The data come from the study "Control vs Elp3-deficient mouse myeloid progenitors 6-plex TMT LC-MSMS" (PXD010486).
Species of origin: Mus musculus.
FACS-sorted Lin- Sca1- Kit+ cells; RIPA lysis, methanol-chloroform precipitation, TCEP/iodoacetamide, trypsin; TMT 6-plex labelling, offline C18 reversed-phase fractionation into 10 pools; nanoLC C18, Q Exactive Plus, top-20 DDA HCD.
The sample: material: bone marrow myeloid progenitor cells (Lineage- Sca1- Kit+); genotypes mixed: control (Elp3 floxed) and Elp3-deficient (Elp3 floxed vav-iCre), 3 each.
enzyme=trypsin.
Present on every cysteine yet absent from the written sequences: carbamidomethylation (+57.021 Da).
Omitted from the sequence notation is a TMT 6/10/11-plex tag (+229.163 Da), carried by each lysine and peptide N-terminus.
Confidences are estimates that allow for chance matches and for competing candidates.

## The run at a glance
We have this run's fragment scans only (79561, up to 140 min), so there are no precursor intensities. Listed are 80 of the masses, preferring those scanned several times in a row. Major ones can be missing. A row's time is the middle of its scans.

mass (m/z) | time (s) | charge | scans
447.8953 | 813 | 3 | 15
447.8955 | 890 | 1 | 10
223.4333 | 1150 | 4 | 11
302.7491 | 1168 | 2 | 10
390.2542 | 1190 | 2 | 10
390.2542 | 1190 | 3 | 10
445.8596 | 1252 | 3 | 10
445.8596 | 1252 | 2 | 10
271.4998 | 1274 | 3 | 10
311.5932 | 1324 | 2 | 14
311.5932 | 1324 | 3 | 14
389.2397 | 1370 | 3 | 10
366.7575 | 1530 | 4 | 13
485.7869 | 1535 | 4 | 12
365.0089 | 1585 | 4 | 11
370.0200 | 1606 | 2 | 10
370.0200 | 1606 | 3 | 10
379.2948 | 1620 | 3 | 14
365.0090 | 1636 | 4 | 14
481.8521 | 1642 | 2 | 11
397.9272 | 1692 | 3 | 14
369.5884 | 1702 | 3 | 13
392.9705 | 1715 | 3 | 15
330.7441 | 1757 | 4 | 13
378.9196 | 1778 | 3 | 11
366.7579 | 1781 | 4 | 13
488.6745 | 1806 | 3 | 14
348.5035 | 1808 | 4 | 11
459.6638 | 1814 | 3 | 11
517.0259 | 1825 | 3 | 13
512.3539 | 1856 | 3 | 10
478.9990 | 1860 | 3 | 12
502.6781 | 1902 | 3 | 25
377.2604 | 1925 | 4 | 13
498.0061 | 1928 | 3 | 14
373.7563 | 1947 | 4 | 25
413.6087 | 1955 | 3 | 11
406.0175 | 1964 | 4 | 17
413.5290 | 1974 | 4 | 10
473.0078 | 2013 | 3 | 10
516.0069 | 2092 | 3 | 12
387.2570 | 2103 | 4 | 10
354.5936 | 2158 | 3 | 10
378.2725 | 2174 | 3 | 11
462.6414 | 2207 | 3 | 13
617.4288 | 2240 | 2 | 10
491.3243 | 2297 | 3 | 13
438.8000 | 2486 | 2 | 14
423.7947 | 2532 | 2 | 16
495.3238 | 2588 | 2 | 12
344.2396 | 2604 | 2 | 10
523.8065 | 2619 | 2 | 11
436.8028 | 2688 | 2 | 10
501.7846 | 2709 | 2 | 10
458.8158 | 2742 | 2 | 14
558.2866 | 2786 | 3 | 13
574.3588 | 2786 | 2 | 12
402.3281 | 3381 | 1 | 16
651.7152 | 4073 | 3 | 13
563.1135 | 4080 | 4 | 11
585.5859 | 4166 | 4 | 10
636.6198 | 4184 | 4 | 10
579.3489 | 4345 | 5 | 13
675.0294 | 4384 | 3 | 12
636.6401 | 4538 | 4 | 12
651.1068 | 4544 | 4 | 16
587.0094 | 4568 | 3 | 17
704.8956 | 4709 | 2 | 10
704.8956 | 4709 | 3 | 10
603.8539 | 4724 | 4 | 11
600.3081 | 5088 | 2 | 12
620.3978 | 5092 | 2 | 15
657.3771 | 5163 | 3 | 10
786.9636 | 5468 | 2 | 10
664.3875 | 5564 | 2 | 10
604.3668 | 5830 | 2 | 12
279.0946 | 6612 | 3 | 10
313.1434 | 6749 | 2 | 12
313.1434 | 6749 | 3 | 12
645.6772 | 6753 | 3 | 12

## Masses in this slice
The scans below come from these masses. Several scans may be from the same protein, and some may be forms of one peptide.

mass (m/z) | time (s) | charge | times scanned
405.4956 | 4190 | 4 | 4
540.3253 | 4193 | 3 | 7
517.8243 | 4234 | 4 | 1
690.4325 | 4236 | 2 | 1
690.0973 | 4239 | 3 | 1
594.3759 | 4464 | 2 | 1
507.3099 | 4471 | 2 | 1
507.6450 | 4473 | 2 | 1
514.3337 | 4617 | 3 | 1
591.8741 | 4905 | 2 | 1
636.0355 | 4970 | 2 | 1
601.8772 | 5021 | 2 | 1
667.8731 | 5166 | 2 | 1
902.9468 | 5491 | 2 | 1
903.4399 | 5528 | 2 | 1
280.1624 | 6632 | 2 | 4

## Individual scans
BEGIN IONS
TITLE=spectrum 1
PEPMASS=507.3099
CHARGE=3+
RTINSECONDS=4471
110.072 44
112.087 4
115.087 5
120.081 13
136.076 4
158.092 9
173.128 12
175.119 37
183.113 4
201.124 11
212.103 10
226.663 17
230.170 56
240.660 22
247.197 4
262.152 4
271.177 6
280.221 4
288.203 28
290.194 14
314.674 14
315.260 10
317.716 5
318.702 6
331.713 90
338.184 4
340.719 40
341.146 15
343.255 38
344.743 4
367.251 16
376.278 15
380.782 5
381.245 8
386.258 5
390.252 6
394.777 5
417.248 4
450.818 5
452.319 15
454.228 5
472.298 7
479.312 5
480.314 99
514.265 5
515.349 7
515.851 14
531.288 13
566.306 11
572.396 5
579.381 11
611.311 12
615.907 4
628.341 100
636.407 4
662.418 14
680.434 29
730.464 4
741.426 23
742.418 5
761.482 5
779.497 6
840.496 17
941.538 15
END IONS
Peak labels: 175.119 y1 +R; 288.203 y2 +L; 417.248 y3 +E; 531.288 y4 +N; 628.341 y5 +P; 314.674 y5++; 741.426 y6 +L; 840.496 y7 +V; 941.538 y8 +T; 343.255 b1 +L; 480.314 b2 +H; 240.660 b2++; 579.381 b3 +V; 290.194 b3++; 680.434 b4 +T; 340.719 b4++; 779.497 b5 +V; 390.252 b5++; 158.092 y1-NH3; 271.177 y2-NH3; 514.265 y4-NH3; 611.311 y5-NH3; 662.418 b4-H2O; 331.713 b4-H2O++; 761.482 b5-H2O; 381.245 b5-H2O++; 315.260 a1; 452.319 a2; 173.128 internal VT-CO; 183.113 internal VT-H2O; 201.124 internal VT; 212.103 internal PN; 338.184 internal HVT; 341.146 internal PNE; 454.228 internal LPNE; 110.072 H immonium; 112.087 R-NH3 immonium; 230.170 cleaved tag
Suggested sequence: LHVTVLPNELR (99%)
From: Sialoadhesin (Siglec1, Q62230)

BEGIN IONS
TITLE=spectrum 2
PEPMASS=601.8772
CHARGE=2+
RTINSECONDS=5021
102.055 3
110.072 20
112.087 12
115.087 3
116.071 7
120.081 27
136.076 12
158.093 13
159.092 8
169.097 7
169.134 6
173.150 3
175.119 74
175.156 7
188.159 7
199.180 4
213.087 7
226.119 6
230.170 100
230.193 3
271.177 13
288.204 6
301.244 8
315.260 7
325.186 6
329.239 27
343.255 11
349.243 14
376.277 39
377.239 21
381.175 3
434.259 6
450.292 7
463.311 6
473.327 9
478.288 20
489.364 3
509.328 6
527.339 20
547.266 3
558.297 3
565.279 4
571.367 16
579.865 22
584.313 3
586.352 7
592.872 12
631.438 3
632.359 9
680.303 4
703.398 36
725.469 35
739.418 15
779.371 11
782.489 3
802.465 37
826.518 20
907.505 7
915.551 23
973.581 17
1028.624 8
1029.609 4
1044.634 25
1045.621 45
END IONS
Peak labels: 175.119 y1 +R; 288.204 y2 +L; 725.469 y7; 826.518 y8 +T; 377.239 b1 +F; 478.288 b2 +T; 632.359 b4 +PG; 703.398 b5 +A; 802.465 b6 +V; 915.551 b7 +L; 1028.624 b8 +L; 158.093 y1-NH3; 271.177 y2-NH3; 349.243 a1; 450.292 a2; 592.872 parent-H2O++; 226.119 internal PGA; 325.186 internal PGAV; 112.087 R-NH3 immonium; 120.081 F immonium; 230.170 cleaved tag
Suggested sequence: FTPGAVLLR (99%)
From: Zinc finger CCCH domain-containing protein 13 (Zc3h13, E9Q784)

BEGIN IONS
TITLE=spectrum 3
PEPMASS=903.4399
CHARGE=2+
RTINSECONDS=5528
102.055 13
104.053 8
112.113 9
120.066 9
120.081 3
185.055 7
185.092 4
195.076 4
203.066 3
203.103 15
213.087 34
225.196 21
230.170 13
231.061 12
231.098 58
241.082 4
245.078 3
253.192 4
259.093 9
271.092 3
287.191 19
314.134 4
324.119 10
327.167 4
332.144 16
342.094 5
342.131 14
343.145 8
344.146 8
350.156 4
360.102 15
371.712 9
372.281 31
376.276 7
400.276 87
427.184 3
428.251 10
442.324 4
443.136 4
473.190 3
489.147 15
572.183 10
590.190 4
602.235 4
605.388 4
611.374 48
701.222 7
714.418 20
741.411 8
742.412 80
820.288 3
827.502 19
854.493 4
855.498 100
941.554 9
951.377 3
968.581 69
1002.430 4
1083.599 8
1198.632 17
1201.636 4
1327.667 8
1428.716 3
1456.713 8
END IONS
Peak labels: 120.066 y1 +T; 350.156 y3 +TE; 951.377 y8; 287.191 b1 +G; 400.276 b2 +I; 611.374 b4 +PN; 742.412 b5 +M; 855.498 b6 +L; 968.581 b7 +L; 1083.599 b8 +N[Deamidated]; 1198.632 b9 +D; 1327.667 b10 +E; 1456.713 b11 +E; 102.055 y1-H2O; 231.098 y2-H2O; 332.144 y3-H2O; 820.288 y7-H2O; 372.281 a2; 714.418 a5; 827.502 a6; 1428.716 a11; 203.066 internal N[Deamidated]D-CO; 231.061 internal N[Deamidated]D; 241.082 internal EE-H2O; 245.078 internal DE; 259.093 internal EE; 342.094 internal N[Deamidated]DE-H2O; 343.145 internal PNM; 344.146 internal LN[Deamidated]D; 360.102 internal N[Deamidated]DE; 473.190 internal LN[Deamidated]DE; 489.147 internal N[Deamidated]DEE; 104.053 M immonium; 230.170 cleaved tag
Suggested sequence: GIPNMLLN[Deamidated]DEETET (99%)
From: Multifunctional methyltransferase subunit TRM112-like protein (Trmt112, Q9DCG9)

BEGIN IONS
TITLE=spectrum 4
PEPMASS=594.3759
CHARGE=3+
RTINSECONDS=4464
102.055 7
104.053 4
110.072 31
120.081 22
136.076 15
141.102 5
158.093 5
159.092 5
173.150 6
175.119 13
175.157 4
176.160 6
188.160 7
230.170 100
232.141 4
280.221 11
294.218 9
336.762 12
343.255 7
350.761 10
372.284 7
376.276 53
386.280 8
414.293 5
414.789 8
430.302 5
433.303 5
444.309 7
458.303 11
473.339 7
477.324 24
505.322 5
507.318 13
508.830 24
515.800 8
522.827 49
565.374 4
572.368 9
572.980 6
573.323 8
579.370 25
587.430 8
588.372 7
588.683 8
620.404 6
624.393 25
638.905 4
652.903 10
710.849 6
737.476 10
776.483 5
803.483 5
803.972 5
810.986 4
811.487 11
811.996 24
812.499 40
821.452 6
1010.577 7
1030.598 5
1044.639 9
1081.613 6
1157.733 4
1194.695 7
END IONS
Peak labels: 376.276 y1 +K; 477.324 y2 +T; 624.393 y3 +F; 737.476 y4 +L; 1010.577 y7 +GSE; 1081.613 y8 +A; 1194.695 y9 +L; 587.430 b1 +K; 294.218 b1++; 350.761 b2++ +L; 386.280 b3++ +A; 414.789 b4++ +G; 458.303 b5++ +S; 1044.639 b6 +E; 522.827 b6++; 1157.733 b7 +L; 579.370 b7++; 652.903 b8++ +F; 588.372 parent-H2O+++; 102.055 E immonium; 120.081 F immonium; 230.170 cleaved tag
Suggested sequence: KLAGSELFTK (99%)
From: Zinc finger CCCH domain-containing protein 13 (Zc3h13, E9Q784)

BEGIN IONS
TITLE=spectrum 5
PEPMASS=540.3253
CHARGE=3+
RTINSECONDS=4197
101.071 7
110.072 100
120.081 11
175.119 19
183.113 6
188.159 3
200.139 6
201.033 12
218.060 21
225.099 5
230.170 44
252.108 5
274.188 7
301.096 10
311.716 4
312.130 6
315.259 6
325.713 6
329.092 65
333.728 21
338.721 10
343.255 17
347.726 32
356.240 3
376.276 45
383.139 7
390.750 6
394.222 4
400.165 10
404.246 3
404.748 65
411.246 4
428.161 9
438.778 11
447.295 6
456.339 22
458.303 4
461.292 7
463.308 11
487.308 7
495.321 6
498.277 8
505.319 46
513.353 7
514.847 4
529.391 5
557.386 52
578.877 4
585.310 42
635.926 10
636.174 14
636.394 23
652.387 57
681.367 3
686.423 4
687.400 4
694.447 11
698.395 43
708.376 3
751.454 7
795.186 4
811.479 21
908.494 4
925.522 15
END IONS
Peak labels: 175.119 y1 +R; 274.188 y2 +V; 411.246 y3 +H; 498.277 y4 +S; 585.310 y5 +S; 698.395 y6 +L; 811.479 y7 +L; 925.522 y8 +N; 343.255 b1 +L; 456.339 b2 +L; 557.386 b3 +T; 694.447 b4 +H; 347.726 b4++; 404.748 b5++ +N; 461.292 b6++ +L; 394.222 y3-NH3; 681.367 y6-NH3; 908.494 y8-NH3; 338.721 b4-H2O++; 315.259 a1; 529.391 a3; 225.099 internal SH; 252.108 internal HN; 312.130 internal SSH; 110.072 H immonium; 230.170 cleaved tag
Suggested sequence: LLTHNLLSSHVR (99%)
From: Multifunctional methyltransferase subunit TRM112-like protein (Trmt112, Q9DCG9)

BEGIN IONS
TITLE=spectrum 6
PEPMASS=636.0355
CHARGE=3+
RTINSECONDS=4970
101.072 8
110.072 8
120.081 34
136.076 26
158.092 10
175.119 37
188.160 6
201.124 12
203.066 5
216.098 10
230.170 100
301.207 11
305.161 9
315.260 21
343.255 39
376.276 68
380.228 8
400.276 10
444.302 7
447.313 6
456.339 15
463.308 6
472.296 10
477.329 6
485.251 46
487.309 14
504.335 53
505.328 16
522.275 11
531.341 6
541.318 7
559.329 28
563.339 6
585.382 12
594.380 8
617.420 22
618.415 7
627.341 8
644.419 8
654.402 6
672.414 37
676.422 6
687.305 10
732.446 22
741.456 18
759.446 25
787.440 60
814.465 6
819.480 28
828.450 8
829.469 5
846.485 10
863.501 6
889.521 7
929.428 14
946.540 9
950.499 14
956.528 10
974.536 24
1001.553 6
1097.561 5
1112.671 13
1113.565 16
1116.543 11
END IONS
Peak labels: 376.276 y1 +K; 463.308 y2 +S; 819.480 y5 +QDL; 343.255 b1 +I; 472.296 b2 +E; 559.329 b3 +S; 759.446 b5 +SI; 974.536 b7 +QS; 541.318 b3-H2O; 956.528 b7-H2O; 315.260 a1; 444.302 a2; 946.540 a7; 101.072 Q immonium; 230.170 cleaved tag
Suggested sequence: IESSIQSLQDLSK (50%); alternatively IESISQSLQDLSK (50%)
From: Glutamate receptor ionotropic, delta-2 (Grid2, Q61625), if the peptide is right
Looks chimeric with: LLESDYFR (2+), giving 175.119 y1; 456.339 b2; 485.251 y3; 585.382 b3; 672.414 b4; 687.305 y5; 787.440 b5; 950.499 b6

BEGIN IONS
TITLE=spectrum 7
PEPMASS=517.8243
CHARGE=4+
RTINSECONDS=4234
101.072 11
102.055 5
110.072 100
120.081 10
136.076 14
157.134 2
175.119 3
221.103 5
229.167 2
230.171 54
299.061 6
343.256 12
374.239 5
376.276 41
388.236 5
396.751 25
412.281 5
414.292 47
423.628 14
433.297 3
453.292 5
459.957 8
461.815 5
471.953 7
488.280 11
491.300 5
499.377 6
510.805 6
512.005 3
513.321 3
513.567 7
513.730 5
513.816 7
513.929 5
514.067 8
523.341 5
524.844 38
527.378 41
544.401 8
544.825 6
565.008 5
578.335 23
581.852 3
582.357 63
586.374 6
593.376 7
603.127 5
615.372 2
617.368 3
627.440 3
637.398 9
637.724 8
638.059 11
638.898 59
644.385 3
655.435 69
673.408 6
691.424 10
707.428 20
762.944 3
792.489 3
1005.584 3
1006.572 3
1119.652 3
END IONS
Peak labels: 376.276 y1 +K; 491.300 y2 +D; 578.335 y3 +S; 691.424 y4 +I; 524.844 y5++ +K; 582.357 y6++ +D; 638.898 y7++ +L; 707.428 y8++ +H; 471.953 y8+++; 343.256 b1 +I; 414.292 b2 +A; 527.378 b3 +I; 655.435 b4 +Q; 792.489 b5 +H; 396.751 b5++; 453.292 b6++ +L; 510.805 b7++ +D; 459.957 b8+++ +K; 565.008 b11+++ +ISD; 673.408 y4-H2O; 762.944 y9-NH3++; 388.236 b5-NH3++; 499.377 a3; 627.440 a4; 513.321 parent-H2O++++; 513.567 parent-NH3++++; 586.374 internal LDK; 101.072 Q immonium; 110.072 H immonium; 230.171 cleaved tag; 513.816 parent-NH3++++ iso1; 514.067 parent-NH3++++ iso2
Suggested sequence: IAIQHLDKISDK (99%)
From: T-complex protein 1 subunit epsilon (Cct5, P80316)

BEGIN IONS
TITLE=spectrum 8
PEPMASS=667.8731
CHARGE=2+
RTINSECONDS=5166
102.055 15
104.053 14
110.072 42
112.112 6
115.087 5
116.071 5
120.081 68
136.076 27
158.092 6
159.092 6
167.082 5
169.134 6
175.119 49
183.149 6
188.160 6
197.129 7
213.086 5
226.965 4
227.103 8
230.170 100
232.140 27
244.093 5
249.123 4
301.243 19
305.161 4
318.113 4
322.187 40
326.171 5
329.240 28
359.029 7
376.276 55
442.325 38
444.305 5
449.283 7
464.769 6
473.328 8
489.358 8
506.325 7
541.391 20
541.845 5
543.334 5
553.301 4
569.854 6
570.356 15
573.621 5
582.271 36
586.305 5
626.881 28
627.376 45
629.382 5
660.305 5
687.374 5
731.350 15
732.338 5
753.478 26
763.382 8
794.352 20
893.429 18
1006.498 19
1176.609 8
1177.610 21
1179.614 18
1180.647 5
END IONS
Peak labels: 175.119 y1 +R; 322.187 y2 +F; 582.271 y4 +ME; 794.352 y6 +PN[Deamidated]; 893.429 y7 +V; 1006.498 y8 +I; 329.240 b1 +V; 442.325 b2 +I; 541.391 b3 +V; 753.478 b5 +PN[Deamidated]; 158.092 y1-NH3; 305.161 y2-NH3; 301.243 a1; 102.055 E immonium; 104.053 M immonium; 120.081 F immonium; 230.170 cleaved tag
Suggested sequence: VIVPN[Deamidated]MEFR (99%)
From: Exportin-2 (Cse1l, Q9ERK4)

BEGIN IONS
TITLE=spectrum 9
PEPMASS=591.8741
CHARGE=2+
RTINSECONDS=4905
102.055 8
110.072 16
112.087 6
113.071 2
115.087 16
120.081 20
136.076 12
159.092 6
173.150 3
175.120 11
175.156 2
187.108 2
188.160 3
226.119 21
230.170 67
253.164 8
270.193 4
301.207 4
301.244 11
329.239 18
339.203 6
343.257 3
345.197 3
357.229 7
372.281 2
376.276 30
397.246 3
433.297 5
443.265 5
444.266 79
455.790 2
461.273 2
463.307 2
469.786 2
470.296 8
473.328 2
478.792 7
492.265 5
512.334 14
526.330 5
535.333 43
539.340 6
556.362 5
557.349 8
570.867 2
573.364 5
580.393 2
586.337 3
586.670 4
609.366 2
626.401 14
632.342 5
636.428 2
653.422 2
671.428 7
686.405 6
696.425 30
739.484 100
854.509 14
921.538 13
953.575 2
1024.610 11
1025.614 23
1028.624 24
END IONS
Peak labels: 470.296 y4; 626.401 y5 +R; 739.484 y6 +I; 854.509 y7 +D; 329.239 b1 +V; 444.266 b2 +D; 557.349 b3 +I; 357.229 b4++ +R; 469.786 b6++ +PQ; 526.330 b7++ +L; 609.366 y5-NH3; 539.340 b3-H2O; 696.425 b4-NH3; 397.246 b5-NH3++; 921.538 b6-NH3; 461.273 b6-NH3++; 301.244 a1; 226.119 internal PQ; 270.193 internal IR; 339.203 internal PQL; 112.087 R-NH3 immonium; 230.170 cleaved tag
Suggested sequence: VDIRPQLL (99%)
From: Heterochromatin protein 1-binding protein 3 (Hp1bp3, Q3TEA8)

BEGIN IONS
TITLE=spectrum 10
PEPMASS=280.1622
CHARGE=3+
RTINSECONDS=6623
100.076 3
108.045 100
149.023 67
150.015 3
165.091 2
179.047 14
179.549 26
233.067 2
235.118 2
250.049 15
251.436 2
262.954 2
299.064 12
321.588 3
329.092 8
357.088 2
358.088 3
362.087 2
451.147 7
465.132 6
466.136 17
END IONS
Peak labels: nothing assigned
Suggested sequence: unassigned

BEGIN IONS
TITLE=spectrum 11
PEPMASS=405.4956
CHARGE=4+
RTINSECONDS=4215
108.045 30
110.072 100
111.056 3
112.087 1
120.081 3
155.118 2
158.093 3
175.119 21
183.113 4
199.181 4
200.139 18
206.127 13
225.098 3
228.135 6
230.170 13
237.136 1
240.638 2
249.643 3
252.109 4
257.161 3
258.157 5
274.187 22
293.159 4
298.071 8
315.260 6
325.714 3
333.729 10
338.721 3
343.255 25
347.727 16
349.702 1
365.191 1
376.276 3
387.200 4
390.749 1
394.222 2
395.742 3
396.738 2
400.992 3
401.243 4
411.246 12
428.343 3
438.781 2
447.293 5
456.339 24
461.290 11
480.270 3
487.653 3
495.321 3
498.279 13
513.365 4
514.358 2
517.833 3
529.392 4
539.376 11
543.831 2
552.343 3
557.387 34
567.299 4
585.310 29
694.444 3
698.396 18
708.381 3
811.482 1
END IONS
Same neutral mass as scan 5, at another charge and at about the same time. Shared peaks include scan 5's b6++, y1, y2, y3, y4, y5, y6 and y7.
Peak labels: 175.119 y1 +R; 274.187 y2 +V; 411.246 y3 +H; 206.127 y3++; 498.279 y4 +S; 249.643 y4++; 585.310 y5 +S; 293.159 y5++; 698.396 y6 +L; 349.702 y6++; 811.482 y7 +L; 343.255 b1 +L; 456.339 b2 +L; 557.387 b3 +T; 694.444 b4 +H; 347.727 b4++; 461.290 b6++ +NL; 517.833 b7++ +L; 158.093 y1-NH3; 257.161 y2-NH3; 394.222 y3-NH3; 480.270 y4-H2O; 240.638 y4-H2O++; 567.299 y5-H2O; 539.376 b3-H2O; 338.721 b4-H2O++; 395.742 b5-H2O++; 552.343 b8-H2O++; 315.260 a1; 428.343 a2; 529.392 a3; 400.992 parent-H2O++++; 401.243 parent-NH3++++; 200.139 internal NL-CO; 225.098 internal SH; 228.135 internal NL; 237.136 internal HV; 252.109 internal HN; 365.191 internal HNL; 110.072 H immonium; 112.087 R-NH3 immonium; 230.170 cleaved tag
Suggested sequence: LLTHNLLSSHVR (99%)
From: Multifunctional methyltransferase subunit TRM112-like protein (Trmt112, Q9DCG9)

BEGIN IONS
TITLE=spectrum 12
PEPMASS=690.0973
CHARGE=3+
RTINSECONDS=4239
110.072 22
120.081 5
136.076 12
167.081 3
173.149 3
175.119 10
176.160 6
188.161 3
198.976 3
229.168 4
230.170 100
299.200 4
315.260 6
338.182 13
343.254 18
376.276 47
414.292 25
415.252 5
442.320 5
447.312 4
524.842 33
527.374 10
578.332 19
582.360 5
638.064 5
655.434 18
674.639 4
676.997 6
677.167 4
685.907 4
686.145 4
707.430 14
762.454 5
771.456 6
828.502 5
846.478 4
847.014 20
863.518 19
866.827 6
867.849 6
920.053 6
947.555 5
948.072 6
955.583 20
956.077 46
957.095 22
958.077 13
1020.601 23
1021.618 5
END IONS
The same neutral mass as scan 7, in a different charge state and at about the same time. The peaks in common include that scan's b2, b3, b4, y1, y3, y5++, y6++ and y8++.
Peak labels: 376.276 y1 +K; 578.332 y3 +SD; 524.842 y5++ +KI; 582.360 y6++ +D; 707.430 y8++ +HL; 771.456 y9++ +Q; 863.518 y11++ +AI; 343.254 b1 +I; 414.292 b2 +A; 527.374 b3 +I; 655.434 b4 +Q; 1020.601 b7 +HLD; 847.014 b11++; 762.454 y9-H2O++; 315.260 a1; 110.072 H immonium; 230.170 cleaved tag
Suggested sequence: IAIQHLDKISDK (99%)
From: T-complex protein 1 subunit epsilon (Cct5, P80316)

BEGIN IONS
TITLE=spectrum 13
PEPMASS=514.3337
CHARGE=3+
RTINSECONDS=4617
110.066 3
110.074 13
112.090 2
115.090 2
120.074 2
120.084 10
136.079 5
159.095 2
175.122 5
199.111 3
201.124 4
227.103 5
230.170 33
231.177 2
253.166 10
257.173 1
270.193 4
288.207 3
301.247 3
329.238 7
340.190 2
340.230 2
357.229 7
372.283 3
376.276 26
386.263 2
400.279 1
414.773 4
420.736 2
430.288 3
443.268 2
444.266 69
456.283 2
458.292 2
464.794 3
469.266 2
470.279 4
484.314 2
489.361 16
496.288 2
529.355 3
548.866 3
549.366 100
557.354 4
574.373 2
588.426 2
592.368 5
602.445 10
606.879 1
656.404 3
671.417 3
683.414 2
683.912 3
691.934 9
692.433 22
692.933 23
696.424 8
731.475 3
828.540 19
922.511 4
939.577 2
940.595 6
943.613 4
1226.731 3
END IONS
Compared with scan 9, this peptide measures about 358.25 Da heavier. Recurring here: that scan's b1, b2, b3 and b4++. Shifted by that mass: scan 9's y4 to 828.540 (y5 here).
Peak labels: 376.276 y1 +K; 489.361 y2 +L; 602.445 y3 +L; 828.540 y5 +PQ[Deamidated]; 414.773 y5++; 549.366 y7++ +IR; 606.879 y8++ +D; 329.238 b1 +V; 444.266 b2 +D; 557.354 b3 +I; 357.229 b4++ +R; 470.279 b6++ +PQ[Deamidated]; 484.314 y6-NH3++; 696.424 b4-NH3; 922.511 b6-NH3; 301.247 a1; 529.355 a3; 227.103 internal PQ[Deamidated]; 270.193 internal IR; 340.190 internal PQ[Deamidated]L; 496.288 internal IRPQ[Deamidated]; 230.170 cleaved tag
Suggested sequence: VDIRPQ[Deamidated]LLK (98%)
From: Heterochromatin protein 1-binding protein 3 (Hp1bp3, Q3TEA8)

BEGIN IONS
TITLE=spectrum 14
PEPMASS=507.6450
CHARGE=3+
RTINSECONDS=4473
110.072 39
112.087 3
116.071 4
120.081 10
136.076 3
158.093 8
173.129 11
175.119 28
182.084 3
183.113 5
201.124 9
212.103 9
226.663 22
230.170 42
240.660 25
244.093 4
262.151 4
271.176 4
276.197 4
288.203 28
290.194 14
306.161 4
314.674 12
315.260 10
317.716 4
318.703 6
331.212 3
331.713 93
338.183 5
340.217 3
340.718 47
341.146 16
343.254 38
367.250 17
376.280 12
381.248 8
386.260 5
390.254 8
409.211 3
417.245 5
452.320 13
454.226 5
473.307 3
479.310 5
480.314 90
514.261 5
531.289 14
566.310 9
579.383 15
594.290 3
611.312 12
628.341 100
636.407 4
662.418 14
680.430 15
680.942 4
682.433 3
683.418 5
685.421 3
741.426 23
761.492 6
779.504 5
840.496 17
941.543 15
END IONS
Peak labels: 175.119 y1 +R; 288.203 y2 +L; 417.245 y3 +E; 531.289 y4 +N; 628.341 y5 +P; 314.674 y5++; 741.426 y6 +L; 840.496 y7 +V; 941.543 y8 +T; 343.254 b1 +L; 480.314 b2 +H; 240.660 b2++; 579.383 b3 +V; 290.194 b3++; 680.430 b4 +T; 340.718 b4++; 779.504 b5 +V; 390.254 b5++; 158.093 y1-NH3; 271.176 y2-NH3; 514.261 y4-NH3; 611.312 y5-NH3; 306.161 y5-NH3++; 662.418 b4-H2O; 331.713 b4-H2O++; 761.492 b5-H2O; 381.248 b5-H2O++; 315.260 a1; 452.320 a2; 173.129 internal VT-CO; 183.113 internal VT-H2O; 201.124 internal VT; 212.103 internal PN; 244.093 internal NE; 338.183 internal HVT; 341.146 internal PNE; 454.226 internal LPNE; 110.072 H immonium; 112.087 R-NH3 immonium; 230.170 cleaved tag
Suggested sequence: LHVTVLPNELR selected as M+1 (99%)
From: Sialoadhesin (Siglec1, Q62230)

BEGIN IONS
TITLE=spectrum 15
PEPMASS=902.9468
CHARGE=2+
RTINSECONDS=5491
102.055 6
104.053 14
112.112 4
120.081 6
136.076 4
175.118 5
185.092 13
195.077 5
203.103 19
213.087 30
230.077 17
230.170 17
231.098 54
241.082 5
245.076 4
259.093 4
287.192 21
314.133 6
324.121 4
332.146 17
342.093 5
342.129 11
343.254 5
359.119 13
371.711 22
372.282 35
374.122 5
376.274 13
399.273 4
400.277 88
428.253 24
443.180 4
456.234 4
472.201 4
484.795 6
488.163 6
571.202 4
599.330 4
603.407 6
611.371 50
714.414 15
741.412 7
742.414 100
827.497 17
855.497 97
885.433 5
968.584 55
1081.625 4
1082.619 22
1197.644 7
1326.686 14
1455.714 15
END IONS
Relative to scan 3, the neutral mass is about 0.99 Da lighter. Recurring here: that scan's b1, b2, b4, b5, b6 and b7. Shifted by that mass: scan 3's b8 to 1082.619, b9 to 1197.644, b10 to 1326.686, b11 to 1455.714.
Peak labels: 287.192 b1 +G; 400.277 b2 +I; 611.371 b4 +PN; 742.414 b5 +M; 855.497 b6 +L; 968.584 b7 +L; 1082.619 b8 +N; 1197.644 b9 +D; 1326.686 b10 +E; 1455.714 b11 +E; 102.055 y1-H2O; 231.098 y2-H2O; 332.146 y3-H2O; 372.282 a2; 714.414 a5; 827.497 a6; 230.077 internal ND; 241.082 internal EE-H2O; 245.076 internal DE; 259.093 internal EE; 359.119 internal NDE; 374.122 internal DEE; 472.201 internal LNDE; 488.163 internal NDEE; 104.053 M immonium; 230.170 cleaved tag
Suggested sequence: GIPNMLLNDEETET (99%)
From: Multifunctional methyltransferase subunit TRM112-like protein (Trmt112, Q9DCG9)

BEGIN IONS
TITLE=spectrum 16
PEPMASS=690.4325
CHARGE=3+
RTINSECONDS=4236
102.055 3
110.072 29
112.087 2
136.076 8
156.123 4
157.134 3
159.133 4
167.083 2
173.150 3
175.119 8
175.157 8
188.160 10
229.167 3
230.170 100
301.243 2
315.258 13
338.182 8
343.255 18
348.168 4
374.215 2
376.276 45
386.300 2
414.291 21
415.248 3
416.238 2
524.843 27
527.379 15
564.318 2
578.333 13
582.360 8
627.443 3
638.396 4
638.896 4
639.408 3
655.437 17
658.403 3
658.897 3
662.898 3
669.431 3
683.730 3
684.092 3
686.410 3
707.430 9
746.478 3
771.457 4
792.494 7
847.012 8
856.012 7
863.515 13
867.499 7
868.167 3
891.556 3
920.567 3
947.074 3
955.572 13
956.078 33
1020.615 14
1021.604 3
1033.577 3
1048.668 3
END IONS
Peak labels: 376.276 y1 +K; 578.333 y3 +SD; 1048.668 y5 +KI; 524.843 y5++; 582.360 y6++ +D; 638.896 y7++ +L; 707.430 y8++ +H; 771.457 y9++ +Q; 863.515 y11++ +AI; 343.255 b1 +I; 414.291 b2 +A; 527.379 b3 +I; 655.437 b4 +Q; 792.494 b5 +H; 1020.615 b7 +LD; 847.012 b11++; 638.396 b4-NH3; 315.258 a1; 386.300 a2; 627.443 a4; 684.092 parent-H2O+++; 110.072 H immonium; 230.170 cleaved tag
Suggested sequence: IAIQHLDKISDK selected as M+1 (99%)
From: T-complex protein 1 subunit epsilon (Cct5, P80316)

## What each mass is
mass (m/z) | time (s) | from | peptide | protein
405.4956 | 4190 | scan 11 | LLTHNLLSSHVR | Trmt112
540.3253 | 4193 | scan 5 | LLTHNLLSSHVR | Trmt112
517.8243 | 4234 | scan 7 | IAIQHLDKISDK | Cct5
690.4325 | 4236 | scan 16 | IAIQHLDKISDK selected as M+1 | Cct5
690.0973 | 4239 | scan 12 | IAIQHLDKISDK | Cct5
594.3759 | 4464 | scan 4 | KLAGSELFTK | Zc3h13
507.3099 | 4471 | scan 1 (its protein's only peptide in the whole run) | LHVTVLPNELR | Siglec1 (rests on one peptide)
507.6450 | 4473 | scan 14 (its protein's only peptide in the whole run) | LHVTVLPNELR selected as M+1 | Siglec1 (rests on one peptide)
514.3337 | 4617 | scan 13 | VDIRPQ[Deamidated]LLK | Hp1bp3
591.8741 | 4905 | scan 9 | VDIRPQLL | Hp1bp3
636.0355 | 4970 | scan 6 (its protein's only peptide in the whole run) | IESSIQSLQDLSK (uncertain) | Grid2, if the peptide is right (rests on one peptide)
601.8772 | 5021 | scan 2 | FTPGAVLLR | Zc3h13
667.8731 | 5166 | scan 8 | VIVPN[Deamidated]MEFR | Cse1l
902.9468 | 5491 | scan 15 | GIPNMLLNDEETET | Trmt112
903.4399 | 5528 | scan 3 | GIPNMLLN[Deamidated]DEETET | Trmt112
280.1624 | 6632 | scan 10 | unknown | -

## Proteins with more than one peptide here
- Scans 2 and 4: 2 peptides of Zinc finger CCCH domain-containing protein 13 (Zc3h13, E9Q784). These scans cover residues 1582-1590 and 1596-1605 of its 1729 residues.
- Scans 3, 5, 11 and 15: 2 peptides of Multifunctional methyltransferase subunit TRM112-like protein (Trmt112, Q9DCG9). These scans cover residues 3-14 and 112-125 of its 125 residues.
- Scans 9 and 13: 2 peptides of Heterochromatin protein 1-binding protein 3 (Hp1bp3, Q3TEA8). These scans cover residues 294-302 of its 554 residues.